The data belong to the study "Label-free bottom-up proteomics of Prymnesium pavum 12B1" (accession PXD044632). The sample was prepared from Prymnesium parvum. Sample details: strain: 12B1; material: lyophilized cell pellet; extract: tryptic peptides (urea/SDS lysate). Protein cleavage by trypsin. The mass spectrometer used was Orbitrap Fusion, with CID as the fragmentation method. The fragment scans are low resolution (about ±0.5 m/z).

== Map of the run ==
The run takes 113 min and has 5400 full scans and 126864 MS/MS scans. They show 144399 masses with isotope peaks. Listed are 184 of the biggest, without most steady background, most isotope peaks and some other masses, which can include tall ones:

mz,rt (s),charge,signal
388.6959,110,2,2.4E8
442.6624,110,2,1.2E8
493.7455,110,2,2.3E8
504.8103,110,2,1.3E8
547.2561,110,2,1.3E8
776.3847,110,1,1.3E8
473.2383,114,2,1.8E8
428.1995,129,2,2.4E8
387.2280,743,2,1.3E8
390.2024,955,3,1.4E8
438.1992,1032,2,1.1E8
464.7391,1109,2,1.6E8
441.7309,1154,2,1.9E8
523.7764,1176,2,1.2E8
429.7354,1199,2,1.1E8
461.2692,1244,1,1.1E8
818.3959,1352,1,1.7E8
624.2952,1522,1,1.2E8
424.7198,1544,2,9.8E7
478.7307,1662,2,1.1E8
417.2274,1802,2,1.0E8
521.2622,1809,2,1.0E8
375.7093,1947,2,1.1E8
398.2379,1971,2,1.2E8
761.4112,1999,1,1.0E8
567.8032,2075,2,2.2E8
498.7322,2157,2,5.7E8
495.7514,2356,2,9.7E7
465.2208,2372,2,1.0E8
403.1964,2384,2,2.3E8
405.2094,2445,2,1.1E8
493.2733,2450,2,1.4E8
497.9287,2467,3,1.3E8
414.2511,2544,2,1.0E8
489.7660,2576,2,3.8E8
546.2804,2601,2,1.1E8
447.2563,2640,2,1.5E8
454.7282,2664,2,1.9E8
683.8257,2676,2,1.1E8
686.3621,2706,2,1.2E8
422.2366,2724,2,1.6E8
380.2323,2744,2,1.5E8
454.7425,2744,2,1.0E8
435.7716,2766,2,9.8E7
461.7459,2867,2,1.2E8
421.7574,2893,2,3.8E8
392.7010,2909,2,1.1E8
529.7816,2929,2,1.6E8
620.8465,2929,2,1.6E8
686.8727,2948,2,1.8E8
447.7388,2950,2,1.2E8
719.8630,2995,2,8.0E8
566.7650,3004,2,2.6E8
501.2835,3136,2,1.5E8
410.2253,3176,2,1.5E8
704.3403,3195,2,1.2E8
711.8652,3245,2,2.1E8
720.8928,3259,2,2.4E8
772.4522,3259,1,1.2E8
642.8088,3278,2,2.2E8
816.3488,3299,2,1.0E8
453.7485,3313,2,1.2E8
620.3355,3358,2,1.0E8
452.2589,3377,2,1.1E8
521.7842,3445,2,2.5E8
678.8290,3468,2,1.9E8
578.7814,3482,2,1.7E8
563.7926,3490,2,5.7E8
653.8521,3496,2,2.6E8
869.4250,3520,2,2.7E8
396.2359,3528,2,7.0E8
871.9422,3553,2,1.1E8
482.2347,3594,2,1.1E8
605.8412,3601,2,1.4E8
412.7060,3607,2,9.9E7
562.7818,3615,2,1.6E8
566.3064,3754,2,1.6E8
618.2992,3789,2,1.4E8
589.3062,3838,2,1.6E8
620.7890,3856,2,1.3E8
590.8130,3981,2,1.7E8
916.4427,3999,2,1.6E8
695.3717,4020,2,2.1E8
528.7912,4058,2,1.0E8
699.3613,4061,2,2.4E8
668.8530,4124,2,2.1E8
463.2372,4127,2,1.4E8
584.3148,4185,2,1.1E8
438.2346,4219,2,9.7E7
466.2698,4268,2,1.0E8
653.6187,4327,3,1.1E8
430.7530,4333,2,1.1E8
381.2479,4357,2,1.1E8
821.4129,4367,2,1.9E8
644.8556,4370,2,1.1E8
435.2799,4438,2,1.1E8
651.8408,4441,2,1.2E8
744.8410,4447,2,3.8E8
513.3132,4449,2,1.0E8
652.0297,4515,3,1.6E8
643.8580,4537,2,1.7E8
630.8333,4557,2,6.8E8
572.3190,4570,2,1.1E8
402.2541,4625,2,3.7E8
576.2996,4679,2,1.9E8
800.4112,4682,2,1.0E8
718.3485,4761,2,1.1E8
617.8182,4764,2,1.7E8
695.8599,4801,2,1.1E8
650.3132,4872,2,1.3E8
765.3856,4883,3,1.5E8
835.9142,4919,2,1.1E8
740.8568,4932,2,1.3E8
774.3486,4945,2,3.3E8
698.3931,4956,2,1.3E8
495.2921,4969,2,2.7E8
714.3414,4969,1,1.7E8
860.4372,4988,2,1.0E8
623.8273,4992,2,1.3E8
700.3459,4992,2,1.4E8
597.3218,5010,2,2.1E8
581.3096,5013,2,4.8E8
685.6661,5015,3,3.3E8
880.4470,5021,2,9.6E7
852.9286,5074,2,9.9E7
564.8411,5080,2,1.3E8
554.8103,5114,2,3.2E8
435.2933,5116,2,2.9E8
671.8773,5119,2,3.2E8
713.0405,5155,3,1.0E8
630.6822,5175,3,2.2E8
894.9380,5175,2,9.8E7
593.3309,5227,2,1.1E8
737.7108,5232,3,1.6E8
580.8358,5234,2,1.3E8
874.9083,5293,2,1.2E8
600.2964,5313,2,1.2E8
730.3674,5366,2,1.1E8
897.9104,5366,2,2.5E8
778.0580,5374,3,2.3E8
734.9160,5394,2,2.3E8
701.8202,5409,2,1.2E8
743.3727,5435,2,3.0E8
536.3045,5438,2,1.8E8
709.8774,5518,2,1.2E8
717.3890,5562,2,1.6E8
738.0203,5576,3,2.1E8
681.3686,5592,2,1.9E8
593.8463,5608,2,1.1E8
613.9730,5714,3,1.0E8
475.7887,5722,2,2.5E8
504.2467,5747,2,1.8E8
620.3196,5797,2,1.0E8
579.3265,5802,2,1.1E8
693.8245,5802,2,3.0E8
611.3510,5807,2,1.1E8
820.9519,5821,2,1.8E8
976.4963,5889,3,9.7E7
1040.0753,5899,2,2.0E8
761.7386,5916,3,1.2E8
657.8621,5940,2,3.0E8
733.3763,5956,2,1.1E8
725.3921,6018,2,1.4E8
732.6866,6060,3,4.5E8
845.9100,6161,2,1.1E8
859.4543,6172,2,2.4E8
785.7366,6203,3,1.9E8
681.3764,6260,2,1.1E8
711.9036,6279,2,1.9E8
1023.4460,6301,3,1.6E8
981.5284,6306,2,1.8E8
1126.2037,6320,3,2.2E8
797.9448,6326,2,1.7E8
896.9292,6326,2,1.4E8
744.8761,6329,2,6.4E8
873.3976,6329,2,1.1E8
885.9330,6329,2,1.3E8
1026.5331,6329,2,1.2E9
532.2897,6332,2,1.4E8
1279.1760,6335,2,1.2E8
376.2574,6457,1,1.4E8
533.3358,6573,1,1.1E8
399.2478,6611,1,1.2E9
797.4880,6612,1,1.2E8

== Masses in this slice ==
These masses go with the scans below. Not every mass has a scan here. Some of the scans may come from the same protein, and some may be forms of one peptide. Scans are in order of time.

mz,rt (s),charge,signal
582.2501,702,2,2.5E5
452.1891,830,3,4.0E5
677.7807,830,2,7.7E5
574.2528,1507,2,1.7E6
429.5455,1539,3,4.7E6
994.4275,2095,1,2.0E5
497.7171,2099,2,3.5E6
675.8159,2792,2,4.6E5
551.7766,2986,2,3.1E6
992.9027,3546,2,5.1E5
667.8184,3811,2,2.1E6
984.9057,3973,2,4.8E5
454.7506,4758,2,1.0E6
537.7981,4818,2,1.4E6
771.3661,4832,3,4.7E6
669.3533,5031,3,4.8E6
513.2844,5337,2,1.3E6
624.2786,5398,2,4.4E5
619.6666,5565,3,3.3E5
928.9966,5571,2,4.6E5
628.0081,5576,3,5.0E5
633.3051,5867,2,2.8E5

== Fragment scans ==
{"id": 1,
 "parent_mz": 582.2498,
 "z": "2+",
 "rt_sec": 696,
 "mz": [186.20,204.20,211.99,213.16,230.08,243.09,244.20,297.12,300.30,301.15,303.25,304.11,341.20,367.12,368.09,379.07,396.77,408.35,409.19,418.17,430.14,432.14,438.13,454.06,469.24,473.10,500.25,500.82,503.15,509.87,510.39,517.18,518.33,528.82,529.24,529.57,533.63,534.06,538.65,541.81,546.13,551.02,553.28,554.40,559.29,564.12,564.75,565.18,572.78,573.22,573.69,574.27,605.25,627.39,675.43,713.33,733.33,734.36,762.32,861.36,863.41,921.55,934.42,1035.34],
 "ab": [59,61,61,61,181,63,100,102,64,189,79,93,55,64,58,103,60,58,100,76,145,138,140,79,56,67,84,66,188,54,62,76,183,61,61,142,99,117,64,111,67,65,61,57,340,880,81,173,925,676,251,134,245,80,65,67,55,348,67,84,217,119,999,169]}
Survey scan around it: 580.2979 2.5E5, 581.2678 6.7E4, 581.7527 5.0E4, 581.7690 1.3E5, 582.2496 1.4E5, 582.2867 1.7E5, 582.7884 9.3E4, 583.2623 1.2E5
Shortlist:
#1 TQAEEPEGM[+15.9949]R [99%]
Annotation:
  379.07 y3
  605.25 y5
  303.25 y5^2
  734.36 y6
  863.41 y7
  432.14 y7^2
  934.42 y8
  230.08 b2
  301.15 b3
  430.14 b4
  559.29 b5
  304.11 y2-18
  572.78 precursor-18^2

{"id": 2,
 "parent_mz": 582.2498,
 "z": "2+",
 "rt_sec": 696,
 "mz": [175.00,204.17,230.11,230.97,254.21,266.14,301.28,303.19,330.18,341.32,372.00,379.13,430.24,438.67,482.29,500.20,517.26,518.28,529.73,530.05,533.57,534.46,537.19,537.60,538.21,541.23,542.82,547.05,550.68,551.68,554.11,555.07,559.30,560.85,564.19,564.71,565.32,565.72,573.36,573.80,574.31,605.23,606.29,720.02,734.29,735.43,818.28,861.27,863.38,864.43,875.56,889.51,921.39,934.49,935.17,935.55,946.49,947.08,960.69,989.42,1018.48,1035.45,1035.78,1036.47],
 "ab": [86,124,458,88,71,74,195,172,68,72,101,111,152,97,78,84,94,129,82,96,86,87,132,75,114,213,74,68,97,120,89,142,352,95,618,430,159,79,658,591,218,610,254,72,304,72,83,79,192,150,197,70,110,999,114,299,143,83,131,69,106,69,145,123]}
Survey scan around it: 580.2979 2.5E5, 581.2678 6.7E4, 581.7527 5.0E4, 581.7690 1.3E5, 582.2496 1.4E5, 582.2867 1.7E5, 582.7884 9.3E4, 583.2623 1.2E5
Same precursor as scan 1 and at about the same time. Recurring here: scan 1's b4, b5, y3, y5, y5^2, y6, y7 and y8.
Shortlist:
#1 TQAEEPEGM[+15.9949]R [99%]
Annotation:
  379.13 y3
  605.23 y5
  303.19 y5^2
  734.29 y6
  863.38 y7
  934.49 y8
  230.11 b2
  301.28 b3
  430.24 b4
  559.30 b5
  989.42 b9
  541.23 b5-18
  573.36 precursor-18^2
  606.29 y5+i
  735.43 y6+i

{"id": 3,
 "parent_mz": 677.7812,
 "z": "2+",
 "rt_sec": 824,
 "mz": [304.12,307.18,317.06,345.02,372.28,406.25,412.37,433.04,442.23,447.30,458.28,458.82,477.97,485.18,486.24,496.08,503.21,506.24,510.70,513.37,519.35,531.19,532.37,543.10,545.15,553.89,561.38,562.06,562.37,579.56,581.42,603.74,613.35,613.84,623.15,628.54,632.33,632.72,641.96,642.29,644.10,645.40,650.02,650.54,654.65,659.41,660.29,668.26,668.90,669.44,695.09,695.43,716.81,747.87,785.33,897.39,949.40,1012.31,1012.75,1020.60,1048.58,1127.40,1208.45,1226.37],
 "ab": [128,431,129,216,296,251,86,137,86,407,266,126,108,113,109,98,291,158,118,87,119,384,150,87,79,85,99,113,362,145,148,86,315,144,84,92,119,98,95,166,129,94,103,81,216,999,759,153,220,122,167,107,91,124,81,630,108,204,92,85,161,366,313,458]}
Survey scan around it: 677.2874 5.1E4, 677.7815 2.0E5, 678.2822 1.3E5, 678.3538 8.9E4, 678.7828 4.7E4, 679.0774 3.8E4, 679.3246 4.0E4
Shortlist:
#1 KVDDSDC[+57.0215]EVC[+57.0215]K [99%]
Annotation:
  307.18 y2
  406.25 y3
  695.43 y5
  897.39 y7
  1012.31 y8
  1127.40 y9
  1226.37 y10
  613.84 y10^2
  458.28 b4
  545.15 b5
  949.40 b8
  1208.45 b10
  642.29 b6-18
  632.33 a6
  668.90 precursor-18^2

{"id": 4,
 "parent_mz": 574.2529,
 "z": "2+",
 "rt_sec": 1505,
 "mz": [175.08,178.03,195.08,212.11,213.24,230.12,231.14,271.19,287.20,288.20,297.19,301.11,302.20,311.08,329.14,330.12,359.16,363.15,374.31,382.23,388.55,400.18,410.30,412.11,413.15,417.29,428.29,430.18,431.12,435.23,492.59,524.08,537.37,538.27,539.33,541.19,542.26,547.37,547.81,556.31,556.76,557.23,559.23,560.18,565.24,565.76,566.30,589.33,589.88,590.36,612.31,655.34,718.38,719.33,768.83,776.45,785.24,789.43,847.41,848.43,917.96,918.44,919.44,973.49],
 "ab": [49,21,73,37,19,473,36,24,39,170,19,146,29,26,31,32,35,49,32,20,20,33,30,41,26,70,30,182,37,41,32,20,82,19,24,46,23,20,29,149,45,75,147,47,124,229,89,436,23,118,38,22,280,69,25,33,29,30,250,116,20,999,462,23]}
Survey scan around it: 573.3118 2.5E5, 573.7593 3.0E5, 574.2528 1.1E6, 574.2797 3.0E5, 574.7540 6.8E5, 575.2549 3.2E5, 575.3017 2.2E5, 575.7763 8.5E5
Against scan 1, the neutral mass is about 15.99 Da lighter. Recurring here: that scan's b2, b3, b4 and b5. Moved by the same mass: scan 1's y3 to 363.15, y5 to 589.33, y6 to 718.38, y7 to 847.41, y8 to 918.44.
Shortlist:
#1 TQAEEPEGMR [99%]
Annotation:
  175.08 y1
  363.15 y3
  589.33 y5
  718.38 y6
  847.41 y7
  918.44 y8
  230.12 b2
  301.11 b3
  430.18 b4
  559.23 b5
  785.24 b7
  973.49 b9
  288.20 y2-18
  212.11 b2-18
  412.11 b4-18
  541.19 b5-18
  565.24 precursor-18^2
  431.12 b4+i
  560.18 b5+i
  719.33 y6+i
  848.43 y7+i
  919.44 y8+i

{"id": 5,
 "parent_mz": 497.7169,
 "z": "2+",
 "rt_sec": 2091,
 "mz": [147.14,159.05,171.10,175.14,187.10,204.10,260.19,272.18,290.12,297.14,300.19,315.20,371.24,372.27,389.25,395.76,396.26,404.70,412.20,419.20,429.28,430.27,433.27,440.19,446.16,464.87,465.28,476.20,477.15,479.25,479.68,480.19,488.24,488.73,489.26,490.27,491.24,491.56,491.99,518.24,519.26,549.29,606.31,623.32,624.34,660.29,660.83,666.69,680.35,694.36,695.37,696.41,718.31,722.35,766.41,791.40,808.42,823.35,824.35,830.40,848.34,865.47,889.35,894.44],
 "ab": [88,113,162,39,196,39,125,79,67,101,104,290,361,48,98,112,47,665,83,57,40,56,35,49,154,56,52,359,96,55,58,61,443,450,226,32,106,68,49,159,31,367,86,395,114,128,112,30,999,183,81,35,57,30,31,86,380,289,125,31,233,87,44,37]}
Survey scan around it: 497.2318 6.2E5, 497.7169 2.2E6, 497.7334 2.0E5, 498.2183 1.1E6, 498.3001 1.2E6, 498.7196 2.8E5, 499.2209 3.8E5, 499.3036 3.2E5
Shortlist:
#1 DAQMC[+57.0215]ELK [99%]
Annotation:
  147.14 y1
  260.19 y2
  389.25 y3
  549.29 y4
  680.35 y5
  808.42 y6
  404.70 y6^2
  440.19 y7^2
  187.10 b2
  315.20 b3
  446.16 b4
  606.31 b5
  848.34 b7
  371.24 y3-18
  791.40 y6-17
  297.14 b3-18
  429.28 b4-17
  718.31 b6-17
  830.40 b7-18
  159.05 a2
  488.73 precursor-18^2

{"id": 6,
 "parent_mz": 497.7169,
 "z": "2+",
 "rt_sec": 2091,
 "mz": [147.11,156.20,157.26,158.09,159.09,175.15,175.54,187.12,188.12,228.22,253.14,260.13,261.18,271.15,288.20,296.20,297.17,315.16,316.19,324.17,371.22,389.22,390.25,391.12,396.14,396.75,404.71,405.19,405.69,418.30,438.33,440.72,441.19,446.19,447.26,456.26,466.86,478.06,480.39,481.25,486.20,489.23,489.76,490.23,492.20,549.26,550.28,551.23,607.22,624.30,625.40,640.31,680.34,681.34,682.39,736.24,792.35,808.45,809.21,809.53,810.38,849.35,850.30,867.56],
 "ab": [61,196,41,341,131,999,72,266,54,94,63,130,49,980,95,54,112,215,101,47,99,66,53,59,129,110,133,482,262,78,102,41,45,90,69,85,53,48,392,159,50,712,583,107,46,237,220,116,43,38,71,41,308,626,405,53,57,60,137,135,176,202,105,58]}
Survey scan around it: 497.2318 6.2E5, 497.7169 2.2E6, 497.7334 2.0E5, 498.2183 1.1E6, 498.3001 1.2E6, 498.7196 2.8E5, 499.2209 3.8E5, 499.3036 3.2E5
The same precursor as scan 5 and at about the same time. Recurring here: scan 5's b4, y1, y2, y3, y4, y5, y6 and y6^2.
Shortlist:
#1 DAQMC[+57.0215]ELK [99%]
Annotation:
  147.11 y1
  260.13 y2
  389.22 y3
  549.26 y4
  680.34 y5
  808.45 y6
  404.71 y6^2
  187.12 b2
  315.16 b3
  446.19 b4
  371.22 y3-18
  297.17 b3-18

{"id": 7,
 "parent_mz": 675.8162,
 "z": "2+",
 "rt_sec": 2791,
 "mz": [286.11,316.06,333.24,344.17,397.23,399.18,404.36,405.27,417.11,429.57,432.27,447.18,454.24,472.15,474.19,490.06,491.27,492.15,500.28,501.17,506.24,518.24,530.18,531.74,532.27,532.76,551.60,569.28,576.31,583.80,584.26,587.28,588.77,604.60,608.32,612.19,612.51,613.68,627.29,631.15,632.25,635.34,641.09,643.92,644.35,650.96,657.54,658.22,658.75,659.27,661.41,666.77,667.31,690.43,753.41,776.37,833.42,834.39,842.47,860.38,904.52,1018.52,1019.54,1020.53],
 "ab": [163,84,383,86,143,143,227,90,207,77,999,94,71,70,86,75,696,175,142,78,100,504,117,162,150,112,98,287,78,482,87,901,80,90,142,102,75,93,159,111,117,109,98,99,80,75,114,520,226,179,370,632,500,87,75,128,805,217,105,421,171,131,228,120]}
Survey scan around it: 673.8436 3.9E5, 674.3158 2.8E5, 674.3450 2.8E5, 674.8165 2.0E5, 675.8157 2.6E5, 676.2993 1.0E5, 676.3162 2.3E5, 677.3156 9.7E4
Shortlist:
#1 ALM[+15.9949]DAGDGLSAGTR [99%]
Annotation:
  333.24 y3
  404.36 y4
  491.27 y5
  661.41 y7
  776.37 y8
  833.42 y9
  904.52 y10
  1019.54 y11
  583.80 y12^2
  447.18 b4
  518.24 b5
  690.43 b7
  860.38 b9
  1018.52 b11
  644.35 y7-17
  500.28 b5-18
  842.47 b9-18
  666.77 precursor-18^2
  492.15 y5+i
  834.39 y9+i
  1020.53 y11+i

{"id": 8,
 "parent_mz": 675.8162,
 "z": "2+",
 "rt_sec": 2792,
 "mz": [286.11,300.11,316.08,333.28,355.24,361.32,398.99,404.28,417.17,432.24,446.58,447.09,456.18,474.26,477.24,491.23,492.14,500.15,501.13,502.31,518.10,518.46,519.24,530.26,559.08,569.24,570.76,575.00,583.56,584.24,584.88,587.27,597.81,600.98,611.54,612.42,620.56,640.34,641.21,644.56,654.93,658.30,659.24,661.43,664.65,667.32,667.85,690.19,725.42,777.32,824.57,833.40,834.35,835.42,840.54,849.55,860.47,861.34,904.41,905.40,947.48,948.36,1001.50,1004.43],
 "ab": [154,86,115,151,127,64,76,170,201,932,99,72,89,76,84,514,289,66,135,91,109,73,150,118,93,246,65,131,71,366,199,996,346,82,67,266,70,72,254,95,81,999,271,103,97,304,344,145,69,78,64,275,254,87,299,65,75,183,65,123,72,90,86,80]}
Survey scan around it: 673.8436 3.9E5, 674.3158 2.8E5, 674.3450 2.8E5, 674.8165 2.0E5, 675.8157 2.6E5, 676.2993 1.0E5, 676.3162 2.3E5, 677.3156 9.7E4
Same precursor as scan 7 and at about the same time. Recurring here: scan 7's b9, y3, y4, y5, y7, y9, y10 and y12^2.
Shortlist:
#1 ALM[+15.9949]DAGDGLSAGTR [99%]
Annotation:
  333.28 y3
  404.28 y4
  491.23 y5
  661.43 y7
  833.40 y9
  417.17 y9^2
  904.41 y10
  584.24 y12^2
  640.34 y13^2
  447.09 b4
  518.10 b5
  690.19 b7
  860.47 b9
  947.48 b10
  316.08 y3-17
  474.26 y5-17
  587.27 y6-17
  500.15 b5-18

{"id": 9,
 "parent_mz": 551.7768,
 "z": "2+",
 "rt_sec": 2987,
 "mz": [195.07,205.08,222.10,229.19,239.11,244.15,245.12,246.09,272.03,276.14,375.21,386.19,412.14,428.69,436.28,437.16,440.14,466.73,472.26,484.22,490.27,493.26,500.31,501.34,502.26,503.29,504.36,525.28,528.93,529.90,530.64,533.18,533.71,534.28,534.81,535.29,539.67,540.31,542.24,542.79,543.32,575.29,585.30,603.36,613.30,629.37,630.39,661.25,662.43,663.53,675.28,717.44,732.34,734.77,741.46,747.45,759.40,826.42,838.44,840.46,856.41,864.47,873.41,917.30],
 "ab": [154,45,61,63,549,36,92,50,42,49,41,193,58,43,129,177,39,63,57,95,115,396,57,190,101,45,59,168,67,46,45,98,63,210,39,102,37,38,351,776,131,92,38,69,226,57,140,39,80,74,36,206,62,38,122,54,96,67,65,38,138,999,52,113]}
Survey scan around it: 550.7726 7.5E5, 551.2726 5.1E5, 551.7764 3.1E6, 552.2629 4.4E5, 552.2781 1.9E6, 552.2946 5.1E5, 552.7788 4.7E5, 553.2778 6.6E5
Shortlist:
#1 THFNIKDEV [99%]
Annotation:
  490.27 y4
  603.36 y5
  717.44 y6
  864.47 y7
  501.34 y8^2
  239.11 b2
  386.19 b3
  500.31 b4
  613.30 b5
  741.46 b6
  856.41 b7
  493.26 b8^2
  229.19 y2-18
  838.44 b7-18
  542.79 precursor-18^2

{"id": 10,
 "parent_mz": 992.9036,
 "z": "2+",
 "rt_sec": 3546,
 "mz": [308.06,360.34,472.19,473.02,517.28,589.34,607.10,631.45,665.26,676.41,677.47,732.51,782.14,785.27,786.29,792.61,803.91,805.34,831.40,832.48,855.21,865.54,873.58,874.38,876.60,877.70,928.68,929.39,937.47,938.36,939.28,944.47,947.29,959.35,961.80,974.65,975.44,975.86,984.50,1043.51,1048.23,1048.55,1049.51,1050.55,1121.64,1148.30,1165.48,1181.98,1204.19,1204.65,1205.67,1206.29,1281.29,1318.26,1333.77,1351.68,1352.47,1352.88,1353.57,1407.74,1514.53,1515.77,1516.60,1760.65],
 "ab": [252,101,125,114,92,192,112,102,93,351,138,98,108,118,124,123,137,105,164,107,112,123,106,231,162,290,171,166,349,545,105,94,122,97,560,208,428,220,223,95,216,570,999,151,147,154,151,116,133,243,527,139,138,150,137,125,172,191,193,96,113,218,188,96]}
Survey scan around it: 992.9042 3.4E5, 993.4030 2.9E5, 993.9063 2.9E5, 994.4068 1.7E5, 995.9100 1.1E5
Shortlist:
#1 M[+15.9949]C[+57.0215]YYM[+15.9949]GVGDAESGTAGGVK [99%]
Annotation:
  360.34 y4
  589.34 y7
  676.41 y8
  805.34 y9
  876.60 y10
  1048.55 y12
  1204.65 y14
  1351.68 y15
  308.06 b2
  937.47 b7
  677.47 y8+i

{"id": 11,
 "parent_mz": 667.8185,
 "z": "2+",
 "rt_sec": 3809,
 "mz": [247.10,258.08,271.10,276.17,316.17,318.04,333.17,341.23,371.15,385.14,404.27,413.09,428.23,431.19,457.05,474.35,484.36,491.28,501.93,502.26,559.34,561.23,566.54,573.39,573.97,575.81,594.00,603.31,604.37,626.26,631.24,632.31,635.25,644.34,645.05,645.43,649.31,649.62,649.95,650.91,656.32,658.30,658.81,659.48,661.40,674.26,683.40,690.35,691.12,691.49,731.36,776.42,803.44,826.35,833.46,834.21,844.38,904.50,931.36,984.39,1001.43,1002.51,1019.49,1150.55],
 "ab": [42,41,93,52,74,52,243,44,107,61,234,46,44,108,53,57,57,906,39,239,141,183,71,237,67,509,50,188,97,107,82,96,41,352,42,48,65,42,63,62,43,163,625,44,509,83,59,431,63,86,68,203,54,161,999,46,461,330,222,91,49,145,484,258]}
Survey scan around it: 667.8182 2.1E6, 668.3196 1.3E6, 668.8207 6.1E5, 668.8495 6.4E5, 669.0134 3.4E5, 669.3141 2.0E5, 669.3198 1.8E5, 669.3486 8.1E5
Compared with scan 7, the neutral mass is about 16.00 Da lighter. Shared peaks include scan 7's y3, y4, y5, y7, y8, y9, y10 and y11. Moved by the same mass: that scan's b4 to 431.19, b5 to 502.26, b7 to 674.26, b9 to 844.38, b11 to 1002.51.
Shortlist:
#1 ALMDAGDGLSAGTR [99%]
Annotation:
  276.17 y2
  333.17 y3
  404.27 y4
  491.28 y5
  604.37 y6
  661.40 y7
  776.42 y8
  833.46 y9
  904.50 y10
  1019.49 y11
  1150.55 y12
  575.81 y12^2
  632.31 y13^2
  431.19 b4
  502.26 b5
  559.34 b6
  674.26 b7
  731.36 b8
  844.38 b9
  931.36 b10
  1002.51 b11
  644.34 y7-17
  1001.43 y11-18
  484.36 b5-18
  656.32 b7-18
  826.35 b9-18
  984.39 b11-18
  658.81 precursor-18^2

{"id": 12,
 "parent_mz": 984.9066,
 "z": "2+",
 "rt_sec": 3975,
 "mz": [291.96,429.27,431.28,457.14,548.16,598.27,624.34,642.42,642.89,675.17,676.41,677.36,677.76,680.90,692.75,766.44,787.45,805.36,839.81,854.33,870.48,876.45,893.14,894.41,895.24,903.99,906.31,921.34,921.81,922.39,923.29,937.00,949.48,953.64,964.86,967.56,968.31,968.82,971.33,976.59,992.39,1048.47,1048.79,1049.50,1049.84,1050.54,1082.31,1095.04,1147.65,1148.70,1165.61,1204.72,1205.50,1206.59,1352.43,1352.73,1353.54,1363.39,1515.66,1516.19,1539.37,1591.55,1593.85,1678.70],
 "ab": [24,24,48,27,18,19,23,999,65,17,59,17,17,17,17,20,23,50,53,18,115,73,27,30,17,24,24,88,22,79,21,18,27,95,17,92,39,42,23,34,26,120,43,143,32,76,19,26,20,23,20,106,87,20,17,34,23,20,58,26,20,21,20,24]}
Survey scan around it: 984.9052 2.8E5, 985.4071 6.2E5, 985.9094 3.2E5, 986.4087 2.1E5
Compared with scan 10, the neutral mass is about 15.99 Da lighter. Shared peaks include scan 10's y8, y9, y10, y12 and y14. Moved by the same mass: that scan's b2 to 291.96, b7 to 921.34.
Shortlist:
#1 MC[+57.0215]YYM[+15.9949]GVGDAESGTAGGVK [80%]
#2 M[+15.9949]C[+57.0215]YYMGVGDAESGTAGGVK [10%]
The peaks do not settle the modification site.
Annotation (first sequence):
  431.28 y5
  676.41 y8
  805.36 y9
  876.45 y10
  1048.47 y12
  1147.65 y13
  1204.72 y14
  291.96 b2
  921.34 b7
  787.45 y9-18
  1591.55 b15-18
  677.36 y8+i

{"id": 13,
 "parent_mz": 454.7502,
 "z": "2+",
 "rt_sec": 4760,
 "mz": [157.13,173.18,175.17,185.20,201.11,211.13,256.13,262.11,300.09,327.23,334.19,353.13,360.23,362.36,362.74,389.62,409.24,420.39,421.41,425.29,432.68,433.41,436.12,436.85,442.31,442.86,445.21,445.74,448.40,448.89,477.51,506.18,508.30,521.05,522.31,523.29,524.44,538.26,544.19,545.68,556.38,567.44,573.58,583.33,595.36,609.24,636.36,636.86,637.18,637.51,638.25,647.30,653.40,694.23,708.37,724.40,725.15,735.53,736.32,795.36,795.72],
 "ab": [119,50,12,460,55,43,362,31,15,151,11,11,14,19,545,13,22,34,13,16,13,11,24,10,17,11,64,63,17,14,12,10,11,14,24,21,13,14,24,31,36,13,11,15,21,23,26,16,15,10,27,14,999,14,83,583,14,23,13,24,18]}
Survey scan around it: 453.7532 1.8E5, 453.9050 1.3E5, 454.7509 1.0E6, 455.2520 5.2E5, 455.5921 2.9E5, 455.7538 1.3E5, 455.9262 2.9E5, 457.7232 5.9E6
Shortlist:
#1 LAAPFFSR [99%]
Annotation:
  262.11 y2
  409.24 y3
  556.38 y4
  653.40 y5
  327.23 y5^2
  724.40 y6
  362.74 y6^2
  795.36 y7
  185.20 b2
  256.13 b3
  636.36 y5-17
  157.13 a2 or y1-18
  445.74 precursor-18^2

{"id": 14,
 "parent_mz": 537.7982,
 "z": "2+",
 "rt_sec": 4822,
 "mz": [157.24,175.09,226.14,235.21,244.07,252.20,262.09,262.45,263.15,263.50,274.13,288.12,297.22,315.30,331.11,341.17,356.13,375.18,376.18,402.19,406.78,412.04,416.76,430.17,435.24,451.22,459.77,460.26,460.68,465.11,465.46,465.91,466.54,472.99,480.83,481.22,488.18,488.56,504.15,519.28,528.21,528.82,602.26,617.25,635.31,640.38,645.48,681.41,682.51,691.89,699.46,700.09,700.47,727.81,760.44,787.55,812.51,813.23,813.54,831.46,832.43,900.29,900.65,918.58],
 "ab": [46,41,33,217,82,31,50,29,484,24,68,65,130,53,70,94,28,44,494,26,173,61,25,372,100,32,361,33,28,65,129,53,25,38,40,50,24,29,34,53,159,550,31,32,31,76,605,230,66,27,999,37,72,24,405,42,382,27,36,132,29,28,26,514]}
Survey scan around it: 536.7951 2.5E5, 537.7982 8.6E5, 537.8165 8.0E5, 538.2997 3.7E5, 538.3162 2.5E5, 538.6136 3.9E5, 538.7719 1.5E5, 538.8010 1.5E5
Shortlist:
#1 GVSADPIFLR [99%]
Annotation:
  175.09 y1
  288.12 y2
  435.24 y3
  645.48 y5
  760.44 y6
  831.46 y7
  918.58 y8
  459.77 y8^2
  244.07 b3
  315.30 b4
  430.17 b5
  640.38 b7
  226.14 b3-18
  297.22 b4-18
  402.19 a5
  528.82 precursor-18^2
  832.43 y7+i

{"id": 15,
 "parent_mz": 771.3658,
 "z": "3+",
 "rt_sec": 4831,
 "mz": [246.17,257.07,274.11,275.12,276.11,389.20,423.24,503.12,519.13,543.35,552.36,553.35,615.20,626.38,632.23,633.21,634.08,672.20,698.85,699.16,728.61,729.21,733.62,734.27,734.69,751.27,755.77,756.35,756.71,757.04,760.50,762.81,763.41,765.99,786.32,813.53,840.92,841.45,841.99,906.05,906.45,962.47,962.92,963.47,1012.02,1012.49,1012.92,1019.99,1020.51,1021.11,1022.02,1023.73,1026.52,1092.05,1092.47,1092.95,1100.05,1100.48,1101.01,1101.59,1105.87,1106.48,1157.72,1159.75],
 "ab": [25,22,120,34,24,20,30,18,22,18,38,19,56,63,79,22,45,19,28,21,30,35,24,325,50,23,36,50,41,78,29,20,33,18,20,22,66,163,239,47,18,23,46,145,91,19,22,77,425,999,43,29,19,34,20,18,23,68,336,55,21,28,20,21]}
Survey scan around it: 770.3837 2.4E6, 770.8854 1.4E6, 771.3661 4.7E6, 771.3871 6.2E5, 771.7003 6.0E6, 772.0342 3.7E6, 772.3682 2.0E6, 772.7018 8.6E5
Shortlist:
#1 IC[+57.0215]DNEGIDTTGLVEKDEYIK [90%]
Annotation:
  423.24 y3
  552.36 y4
  1023.73 y8
  840.92 y15^2
  962.47 y17^2
  1019.99 y18^2
  1100.05 y19^2
  274.11 b2
  389.20 b3
  632.23 b5
  615.20 b5-17
  246.17 a2
  553.35 y4+i
  633.21 b5+i

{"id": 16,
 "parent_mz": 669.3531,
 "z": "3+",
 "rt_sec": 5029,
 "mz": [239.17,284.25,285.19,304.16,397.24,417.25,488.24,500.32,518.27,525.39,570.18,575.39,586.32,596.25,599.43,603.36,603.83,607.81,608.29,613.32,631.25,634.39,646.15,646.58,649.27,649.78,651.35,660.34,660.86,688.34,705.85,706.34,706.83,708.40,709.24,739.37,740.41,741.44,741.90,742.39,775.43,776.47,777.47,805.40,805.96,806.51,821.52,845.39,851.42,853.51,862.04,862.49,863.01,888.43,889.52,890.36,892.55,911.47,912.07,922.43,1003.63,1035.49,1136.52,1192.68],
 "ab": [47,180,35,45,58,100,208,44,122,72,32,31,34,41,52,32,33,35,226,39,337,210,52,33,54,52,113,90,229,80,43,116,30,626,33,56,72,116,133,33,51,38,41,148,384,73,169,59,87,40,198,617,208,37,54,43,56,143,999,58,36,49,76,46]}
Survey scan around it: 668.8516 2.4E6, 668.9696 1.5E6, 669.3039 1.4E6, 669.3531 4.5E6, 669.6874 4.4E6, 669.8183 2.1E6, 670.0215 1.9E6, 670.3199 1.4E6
Shortlist:
#1 ALVLQALQEQEEAHEVAK [90%]
Annotation:
  649.27 y11^2
  706.34 y12^2
  741.44 y13^2
  805.40 y14^2
  862.04 y15^2
  911.47 y16^2
  608.29 y16^3
  284.25 b3
  397.24 b4
  525.39 b5
  596.25 b6
  845.39 b15^2

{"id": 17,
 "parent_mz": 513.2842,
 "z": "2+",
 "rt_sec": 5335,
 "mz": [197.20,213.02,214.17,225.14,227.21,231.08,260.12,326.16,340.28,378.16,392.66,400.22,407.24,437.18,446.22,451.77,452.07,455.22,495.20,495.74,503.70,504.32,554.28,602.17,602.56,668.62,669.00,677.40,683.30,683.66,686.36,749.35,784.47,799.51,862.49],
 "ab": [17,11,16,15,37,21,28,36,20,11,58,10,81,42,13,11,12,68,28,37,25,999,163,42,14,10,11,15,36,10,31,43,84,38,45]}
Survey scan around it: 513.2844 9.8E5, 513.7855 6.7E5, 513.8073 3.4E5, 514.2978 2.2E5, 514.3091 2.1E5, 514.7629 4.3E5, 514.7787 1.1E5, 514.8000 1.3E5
Shortlist:
#1 QITEFFLK [99%]
Annotation:
  260.12 y2
  407.24 y3
  554.28 y4
  683.30 y5
  784.47 y6
  392.66 y6^2
  326.16 b3-17
  455.22 b4-17
  602.17 b5-17
  749.35 b6-17
  862.49 b7-17
  504.32 precursor-18^2

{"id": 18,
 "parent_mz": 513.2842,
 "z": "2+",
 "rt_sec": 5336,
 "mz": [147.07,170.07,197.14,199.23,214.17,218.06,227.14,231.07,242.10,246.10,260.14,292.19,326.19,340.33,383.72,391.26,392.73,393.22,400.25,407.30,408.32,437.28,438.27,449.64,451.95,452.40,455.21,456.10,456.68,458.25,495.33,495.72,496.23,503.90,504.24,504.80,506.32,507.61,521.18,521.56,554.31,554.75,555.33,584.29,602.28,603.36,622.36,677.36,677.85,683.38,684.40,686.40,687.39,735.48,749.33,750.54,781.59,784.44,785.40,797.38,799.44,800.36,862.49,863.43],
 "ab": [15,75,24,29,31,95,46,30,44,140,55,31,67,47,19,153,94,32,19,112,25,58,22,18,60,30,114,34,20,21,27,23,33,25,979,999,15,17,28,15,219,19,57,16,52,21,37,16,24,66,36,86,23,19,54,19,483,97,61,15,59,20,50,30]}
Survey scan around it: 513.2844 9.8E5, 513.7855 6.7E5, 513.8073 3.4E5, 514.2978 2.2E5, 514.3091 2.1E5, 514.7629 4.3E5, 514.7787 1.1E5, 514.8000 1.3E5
Same precursor as scan 17 and at about the same time. Recurring here: that scan's y2, y3, y4, y5, y6 and y6^2.
Shortlist:
#1 QITEFFLK [99%]
Annotation:
  147.07 y1
  260.14 y2
  407.30 y3
  554.31 y4
  683.38 y5
  784.44 y6
  392.73 y6^2
  326.19 b3-17
  455.21 b4-17
  602.28 b5-17
  749.33 b6-17
  862.49 b7-17
  214.17 a2
  504.24 precursor-18^2
  408.32 y3+i
  456.10 b4-17+i
  603.36 b5-17+i
  684.40 y5+i
  785.40 y6+i
  863.43 b7-17+i

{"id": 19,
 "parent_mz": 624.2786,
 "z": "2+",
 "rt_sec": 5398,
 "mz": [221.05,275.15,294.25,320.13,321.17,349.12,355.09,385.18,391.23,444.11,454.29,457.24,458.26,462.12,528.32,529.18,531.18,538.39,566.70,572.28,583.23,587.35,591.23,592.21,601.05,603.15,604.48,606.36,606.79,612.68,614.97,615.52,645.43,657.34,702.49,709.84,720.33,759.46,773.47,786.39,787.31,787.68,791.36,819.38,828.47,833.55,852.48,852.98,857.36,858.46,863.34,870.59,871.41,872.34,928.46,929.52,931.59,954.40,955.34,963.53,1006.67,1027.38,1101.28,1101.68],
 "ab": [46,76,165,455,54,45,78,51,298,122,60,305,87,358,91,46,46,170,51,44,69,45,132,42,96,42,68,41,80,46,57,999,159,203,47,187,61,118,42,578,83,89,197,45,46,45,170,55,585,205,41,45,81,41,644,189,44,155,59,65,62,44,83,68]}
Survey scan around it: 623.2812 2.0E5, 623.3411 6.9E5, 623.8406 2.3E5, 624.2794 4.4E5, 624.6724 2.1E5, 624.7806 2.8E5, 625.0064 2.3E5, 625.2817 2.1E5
Shortlist:
#1 DGFAAEEAYFK [99%]
Annotation:
  294.25 y2
  457.24 y3
  528.32 y4
  657.34 y5
  786.39 y6
  857.36 y7
  928.46 y8
  538.39 y9^2
  320.13 b3
  391.23 b4
  462.12 b5
  591.23 b6
  720.33 b7
  791.36 b8
  954.40 b9
  444.11 b5-18
  773.47 b8-18
  615.52 precursor-18^2
  458.26 y3+i
  592.21 b6+i
  787.31 y6+i
  858.46 y7+i
  929.52 y8+i
  955.34 b9+i

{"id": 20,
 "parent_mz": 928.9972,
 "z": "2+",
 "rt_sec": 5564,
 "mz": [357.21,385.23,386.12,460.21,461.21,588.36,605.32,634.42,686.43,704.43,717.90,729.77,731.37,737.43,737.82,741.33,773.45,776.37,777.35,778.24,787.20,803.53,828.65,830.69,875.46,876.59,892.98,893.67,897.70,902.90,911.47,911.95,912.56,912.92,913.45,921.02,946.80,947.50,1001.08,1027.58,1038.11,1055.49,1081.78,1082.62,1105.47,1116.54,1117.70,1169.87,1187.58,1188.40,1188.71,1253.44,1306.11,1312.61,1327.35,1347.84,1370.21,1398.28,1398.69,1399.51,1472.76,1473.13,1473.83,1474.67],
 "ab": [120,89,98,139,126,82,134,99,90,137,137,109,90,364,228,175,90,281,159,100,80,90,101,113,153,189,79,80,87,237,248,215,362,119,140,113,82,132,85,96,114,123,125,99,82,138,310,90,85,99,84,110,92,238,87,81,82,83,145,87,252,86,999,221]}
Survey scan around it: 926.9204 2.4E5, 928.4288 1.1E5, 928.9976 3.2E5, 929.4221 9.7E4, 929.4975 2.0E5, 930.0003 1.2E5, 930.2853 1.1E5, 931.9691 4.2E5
Shortlist:
#1 ASLLPSTAGLAVSEVNAEK [90%]
Annotation:
  461.21 y4
  776.37 y7
  875.46 y8
  1116.54 y11
  1187.58 y12
  1472.76 y15
  385.23 b4
  741.33 b8
  911.47 b10
  357.21 a4
  777.35 y7+i

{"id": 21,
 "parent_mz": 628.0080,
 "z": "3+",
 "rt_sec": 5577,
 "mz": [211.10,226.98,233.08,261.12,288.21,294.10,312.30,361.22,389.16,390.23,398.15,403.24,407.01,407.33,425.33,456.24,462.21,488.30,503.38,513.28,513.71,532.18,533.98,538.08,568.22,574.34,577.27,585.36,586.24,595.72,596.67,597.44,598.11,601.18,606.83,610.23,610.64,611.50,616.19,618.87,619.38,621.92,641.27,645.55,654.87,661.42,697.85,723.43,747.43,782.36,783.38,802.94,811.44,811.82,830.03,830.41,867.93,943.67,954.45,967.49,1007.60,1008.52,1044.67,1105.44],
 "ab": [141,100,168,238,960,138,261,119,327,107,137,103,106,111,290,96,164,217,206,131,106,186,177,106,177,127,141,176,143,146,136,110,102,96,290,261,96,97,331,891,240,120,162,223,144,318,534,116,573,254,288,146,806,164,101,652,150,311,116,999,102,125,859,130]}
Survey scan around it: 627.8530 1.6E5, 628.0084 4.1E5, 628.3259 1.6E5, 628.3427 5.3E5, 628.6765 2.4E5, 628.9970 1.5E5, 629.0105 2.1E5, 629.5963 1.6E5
Shortlist:
#1 M[+15.9949]LQVLQLEHLSALSQR [99%]
Annotation:
  390.23 y3
  503.38 y4
  574.34 y5
  661.42 y6
  456.24 y8^2
  577.27 y10^2
  697.85 y12^2
  811.44 y14^2
  261.12 b2
  389.16 b3
  488.30 b4
  611.50 b10^2
  654.87 b11^2
  233.08 a2
  361.22 a3

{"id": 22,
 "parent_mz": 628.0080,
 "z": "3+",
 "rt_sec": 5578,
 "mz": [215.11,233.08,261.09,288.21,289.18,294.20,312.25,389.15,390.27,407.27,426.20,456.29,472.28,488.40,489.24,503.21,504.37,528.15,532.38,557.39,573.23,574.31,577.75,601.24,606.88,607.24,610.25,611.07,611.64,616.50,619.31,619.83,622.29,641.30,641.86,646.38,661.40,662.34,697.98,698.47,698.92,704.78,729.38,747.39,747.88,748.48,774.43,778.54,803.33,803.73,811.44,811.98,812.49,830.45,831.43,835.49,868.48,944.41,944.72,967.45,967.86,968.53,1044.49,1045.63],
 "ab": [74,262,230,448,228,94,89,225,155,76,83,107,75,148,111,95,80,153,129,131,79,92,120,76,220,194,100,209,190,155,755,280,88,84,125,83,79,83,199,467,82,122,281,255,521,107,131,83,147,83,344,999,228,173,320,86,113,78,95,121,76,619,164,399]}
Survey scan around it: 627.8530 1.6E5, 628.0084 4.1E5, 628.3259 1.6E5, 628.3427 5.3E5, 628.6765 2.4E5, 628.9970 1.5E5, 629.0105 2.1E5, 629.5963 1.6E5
Same precursor as scan 21 and at about the same time. Recurring here: that scan's b10^2, y4, y5, y6, y8^2, y10^2, y12^2 and y14^2.
Shortlist:
#1 M[+15.9949]LQVLQLEHLSALSQR [99%]
Annotation:
  503.21 y4
  574.31 y5
  661.40 y6
  774.43 y7
  456.29 y8^2
  577.75 y10^2
  641.30 y11^2
  697.98 y12^2
  747.88 y13^2
  811.44 y14^2
  868.48 y15^2
  261.09 b2
  389.15 b3
  488.40 b4
  601.24 b5
  729.38 b6
  611.64 b10^2
  233.08 a2
  622.29 precursor-18^3

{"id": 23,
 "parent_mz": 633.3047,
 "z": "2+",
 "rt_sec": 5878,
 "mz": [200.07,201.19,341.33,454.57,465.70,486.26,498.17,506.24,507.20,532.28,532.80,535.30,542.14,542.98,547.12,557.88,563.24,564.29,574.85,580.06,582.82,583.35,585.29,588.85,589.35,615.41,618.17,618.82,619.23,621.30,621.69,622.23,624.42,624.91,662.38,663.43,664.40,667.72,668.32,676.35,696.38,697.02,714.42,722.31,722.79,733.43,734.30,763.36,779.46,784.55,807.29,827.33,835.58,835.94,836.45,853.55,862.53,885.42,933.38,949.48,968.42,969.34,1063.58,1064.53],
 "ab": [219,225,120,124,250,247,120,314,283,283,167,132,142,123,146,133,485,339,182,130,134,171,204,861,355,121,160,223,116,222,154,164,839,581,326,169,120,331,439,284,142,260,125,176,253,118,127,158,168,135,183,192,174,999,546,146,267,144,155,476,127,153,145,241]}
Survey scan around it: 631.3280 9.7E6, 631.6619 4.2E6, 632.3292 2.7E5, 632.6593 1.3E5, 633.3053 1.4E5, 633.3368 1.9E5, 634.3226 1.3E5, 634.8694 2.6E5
Shortlist: unassigned

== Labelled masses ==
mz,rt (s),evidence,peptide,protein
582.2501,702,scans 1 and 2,TQAEEPEGM[+15.9949]R,MIR domain-containing protein (A0AB34K5R9)
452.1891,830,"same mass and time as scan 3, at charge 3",KVDDSDC[+57.0215]EVC[+57.0215]K,Mesencephalic astrocyte-derived neurotrophic factor homolog (A0AB34IIG2)
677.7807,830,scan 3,KVDDSDC[+57.0215]EVC[+57.0215]K,Mesencephalic astrocyte-derived neurotrophic factor homolog (A0AB34IIG2)
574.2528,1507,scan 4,TQAEEPEGMR,MIR domain-containing protein (A0AB34K5R9)
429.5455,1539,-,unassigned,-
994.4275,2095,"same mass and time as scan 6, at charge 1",DAQMC[+57.0215]ELK,Mesencephalic astrocyte-derived neurotrophic factor homolog (A0AB34IIG2)
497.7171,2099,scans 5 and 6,DAQMC[+57.0215]ELK,Mesencephalic astrocyte-derived neurotrophic factor homolog (A0AB34IIG2)
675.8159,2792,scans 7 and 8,ALM[+15.9949]DAGDGLSAGTR,MIR domain-containing protein (A0AB34K5R9)
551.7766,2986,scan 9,THFNIKDEV,Mesencephalic astrocyte-derived neurotrophic factor homolog (A0AB34IIG2)
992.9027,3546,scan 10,M[+15.9949]C[+57.0215]YYM[+15.9949]GVGDAESGTAGGVK,Mesencephalic astrocyte-derived neurotrophic factor homolog (A0AB34IIG2)
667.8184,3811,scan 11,ALMDAGDGLSAGTR,MIR domain-containing protein (A0AB34K5R9)
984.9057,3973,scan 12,MC[+57.0215]YYM[+15.9949]GVGDAESGTAGGVK (site uncertain),Mesencephalic astrocyte-derived neurotrophic factor homolog (A0AB34IIG2)
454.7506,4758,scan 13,LAAPFFSR,Xaa-Pro dipeptidase (A0AB34IFR1)
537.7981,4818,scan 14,GVSADPIFLR,Dynamin GTPase (A0AB34JTP5)
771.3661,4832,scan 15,IC[+57.0215]DNEGIDTTGLVEKDEYIK,Mesencephalic astrocyte-derived neurotrophic factor homolog (A0AB34IIG2)
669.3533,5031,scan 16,ALVLQALQEQEEAHEVAK,MIR domain-containing protein (A0AB34K5R9)
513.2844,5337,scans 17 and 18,QITEFFLK,MIR domain-containing protein (A0AB34K5R9)
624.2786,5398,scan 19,DGFAAEEAYFK,Dynamin GTPase (A0AB34JTP5)
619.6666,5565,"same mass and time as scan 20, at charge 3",ASLLPSTAGLAVSEVNAEK,MIR domain-containing protein (A0AB34K5R9)
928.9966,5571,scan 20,ASLLPSTAGLAVSEVNAEK,MIR domain-containing protein (A0AB34K5R9)
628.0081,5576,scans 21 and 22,M[+15.9949]LQVLQLEHLSALSQR,MIR domain-containing protein (A0AB34K5R9)
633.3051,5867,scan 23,unassigned,-

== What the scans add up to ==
- Scans 1, 2, 4, 7, 8, 11, 16, 17, 18, 20, 21 and 22: 6 peptides of MIR domain-containing protein (AB1Y20_000761, A0AB34K5R9). These scans cover residues 1603-1621, 1675-1684, 1841-1854, 2012-2027, 2152-2159 and 2546-2563 of its 2629 residues.
- Scans 3, 5, 6, 9, 10, 12 and 15: 5 peptides of Mesencephalic astrocyte-derived neurotrophic factor homolog (AB1Y20_011520, A0AB34IIG2). These scans cover residues 32-42, 81-99, 123-130, 153-172 and 176-184 of its 184 residues.
- Scans 14 and 19: 2 peptides of Dynamin GTPase (AB1Y20_020098, A0AB34JTP5). These scans cover residues 274-283 and 416-426 of its 769 residues.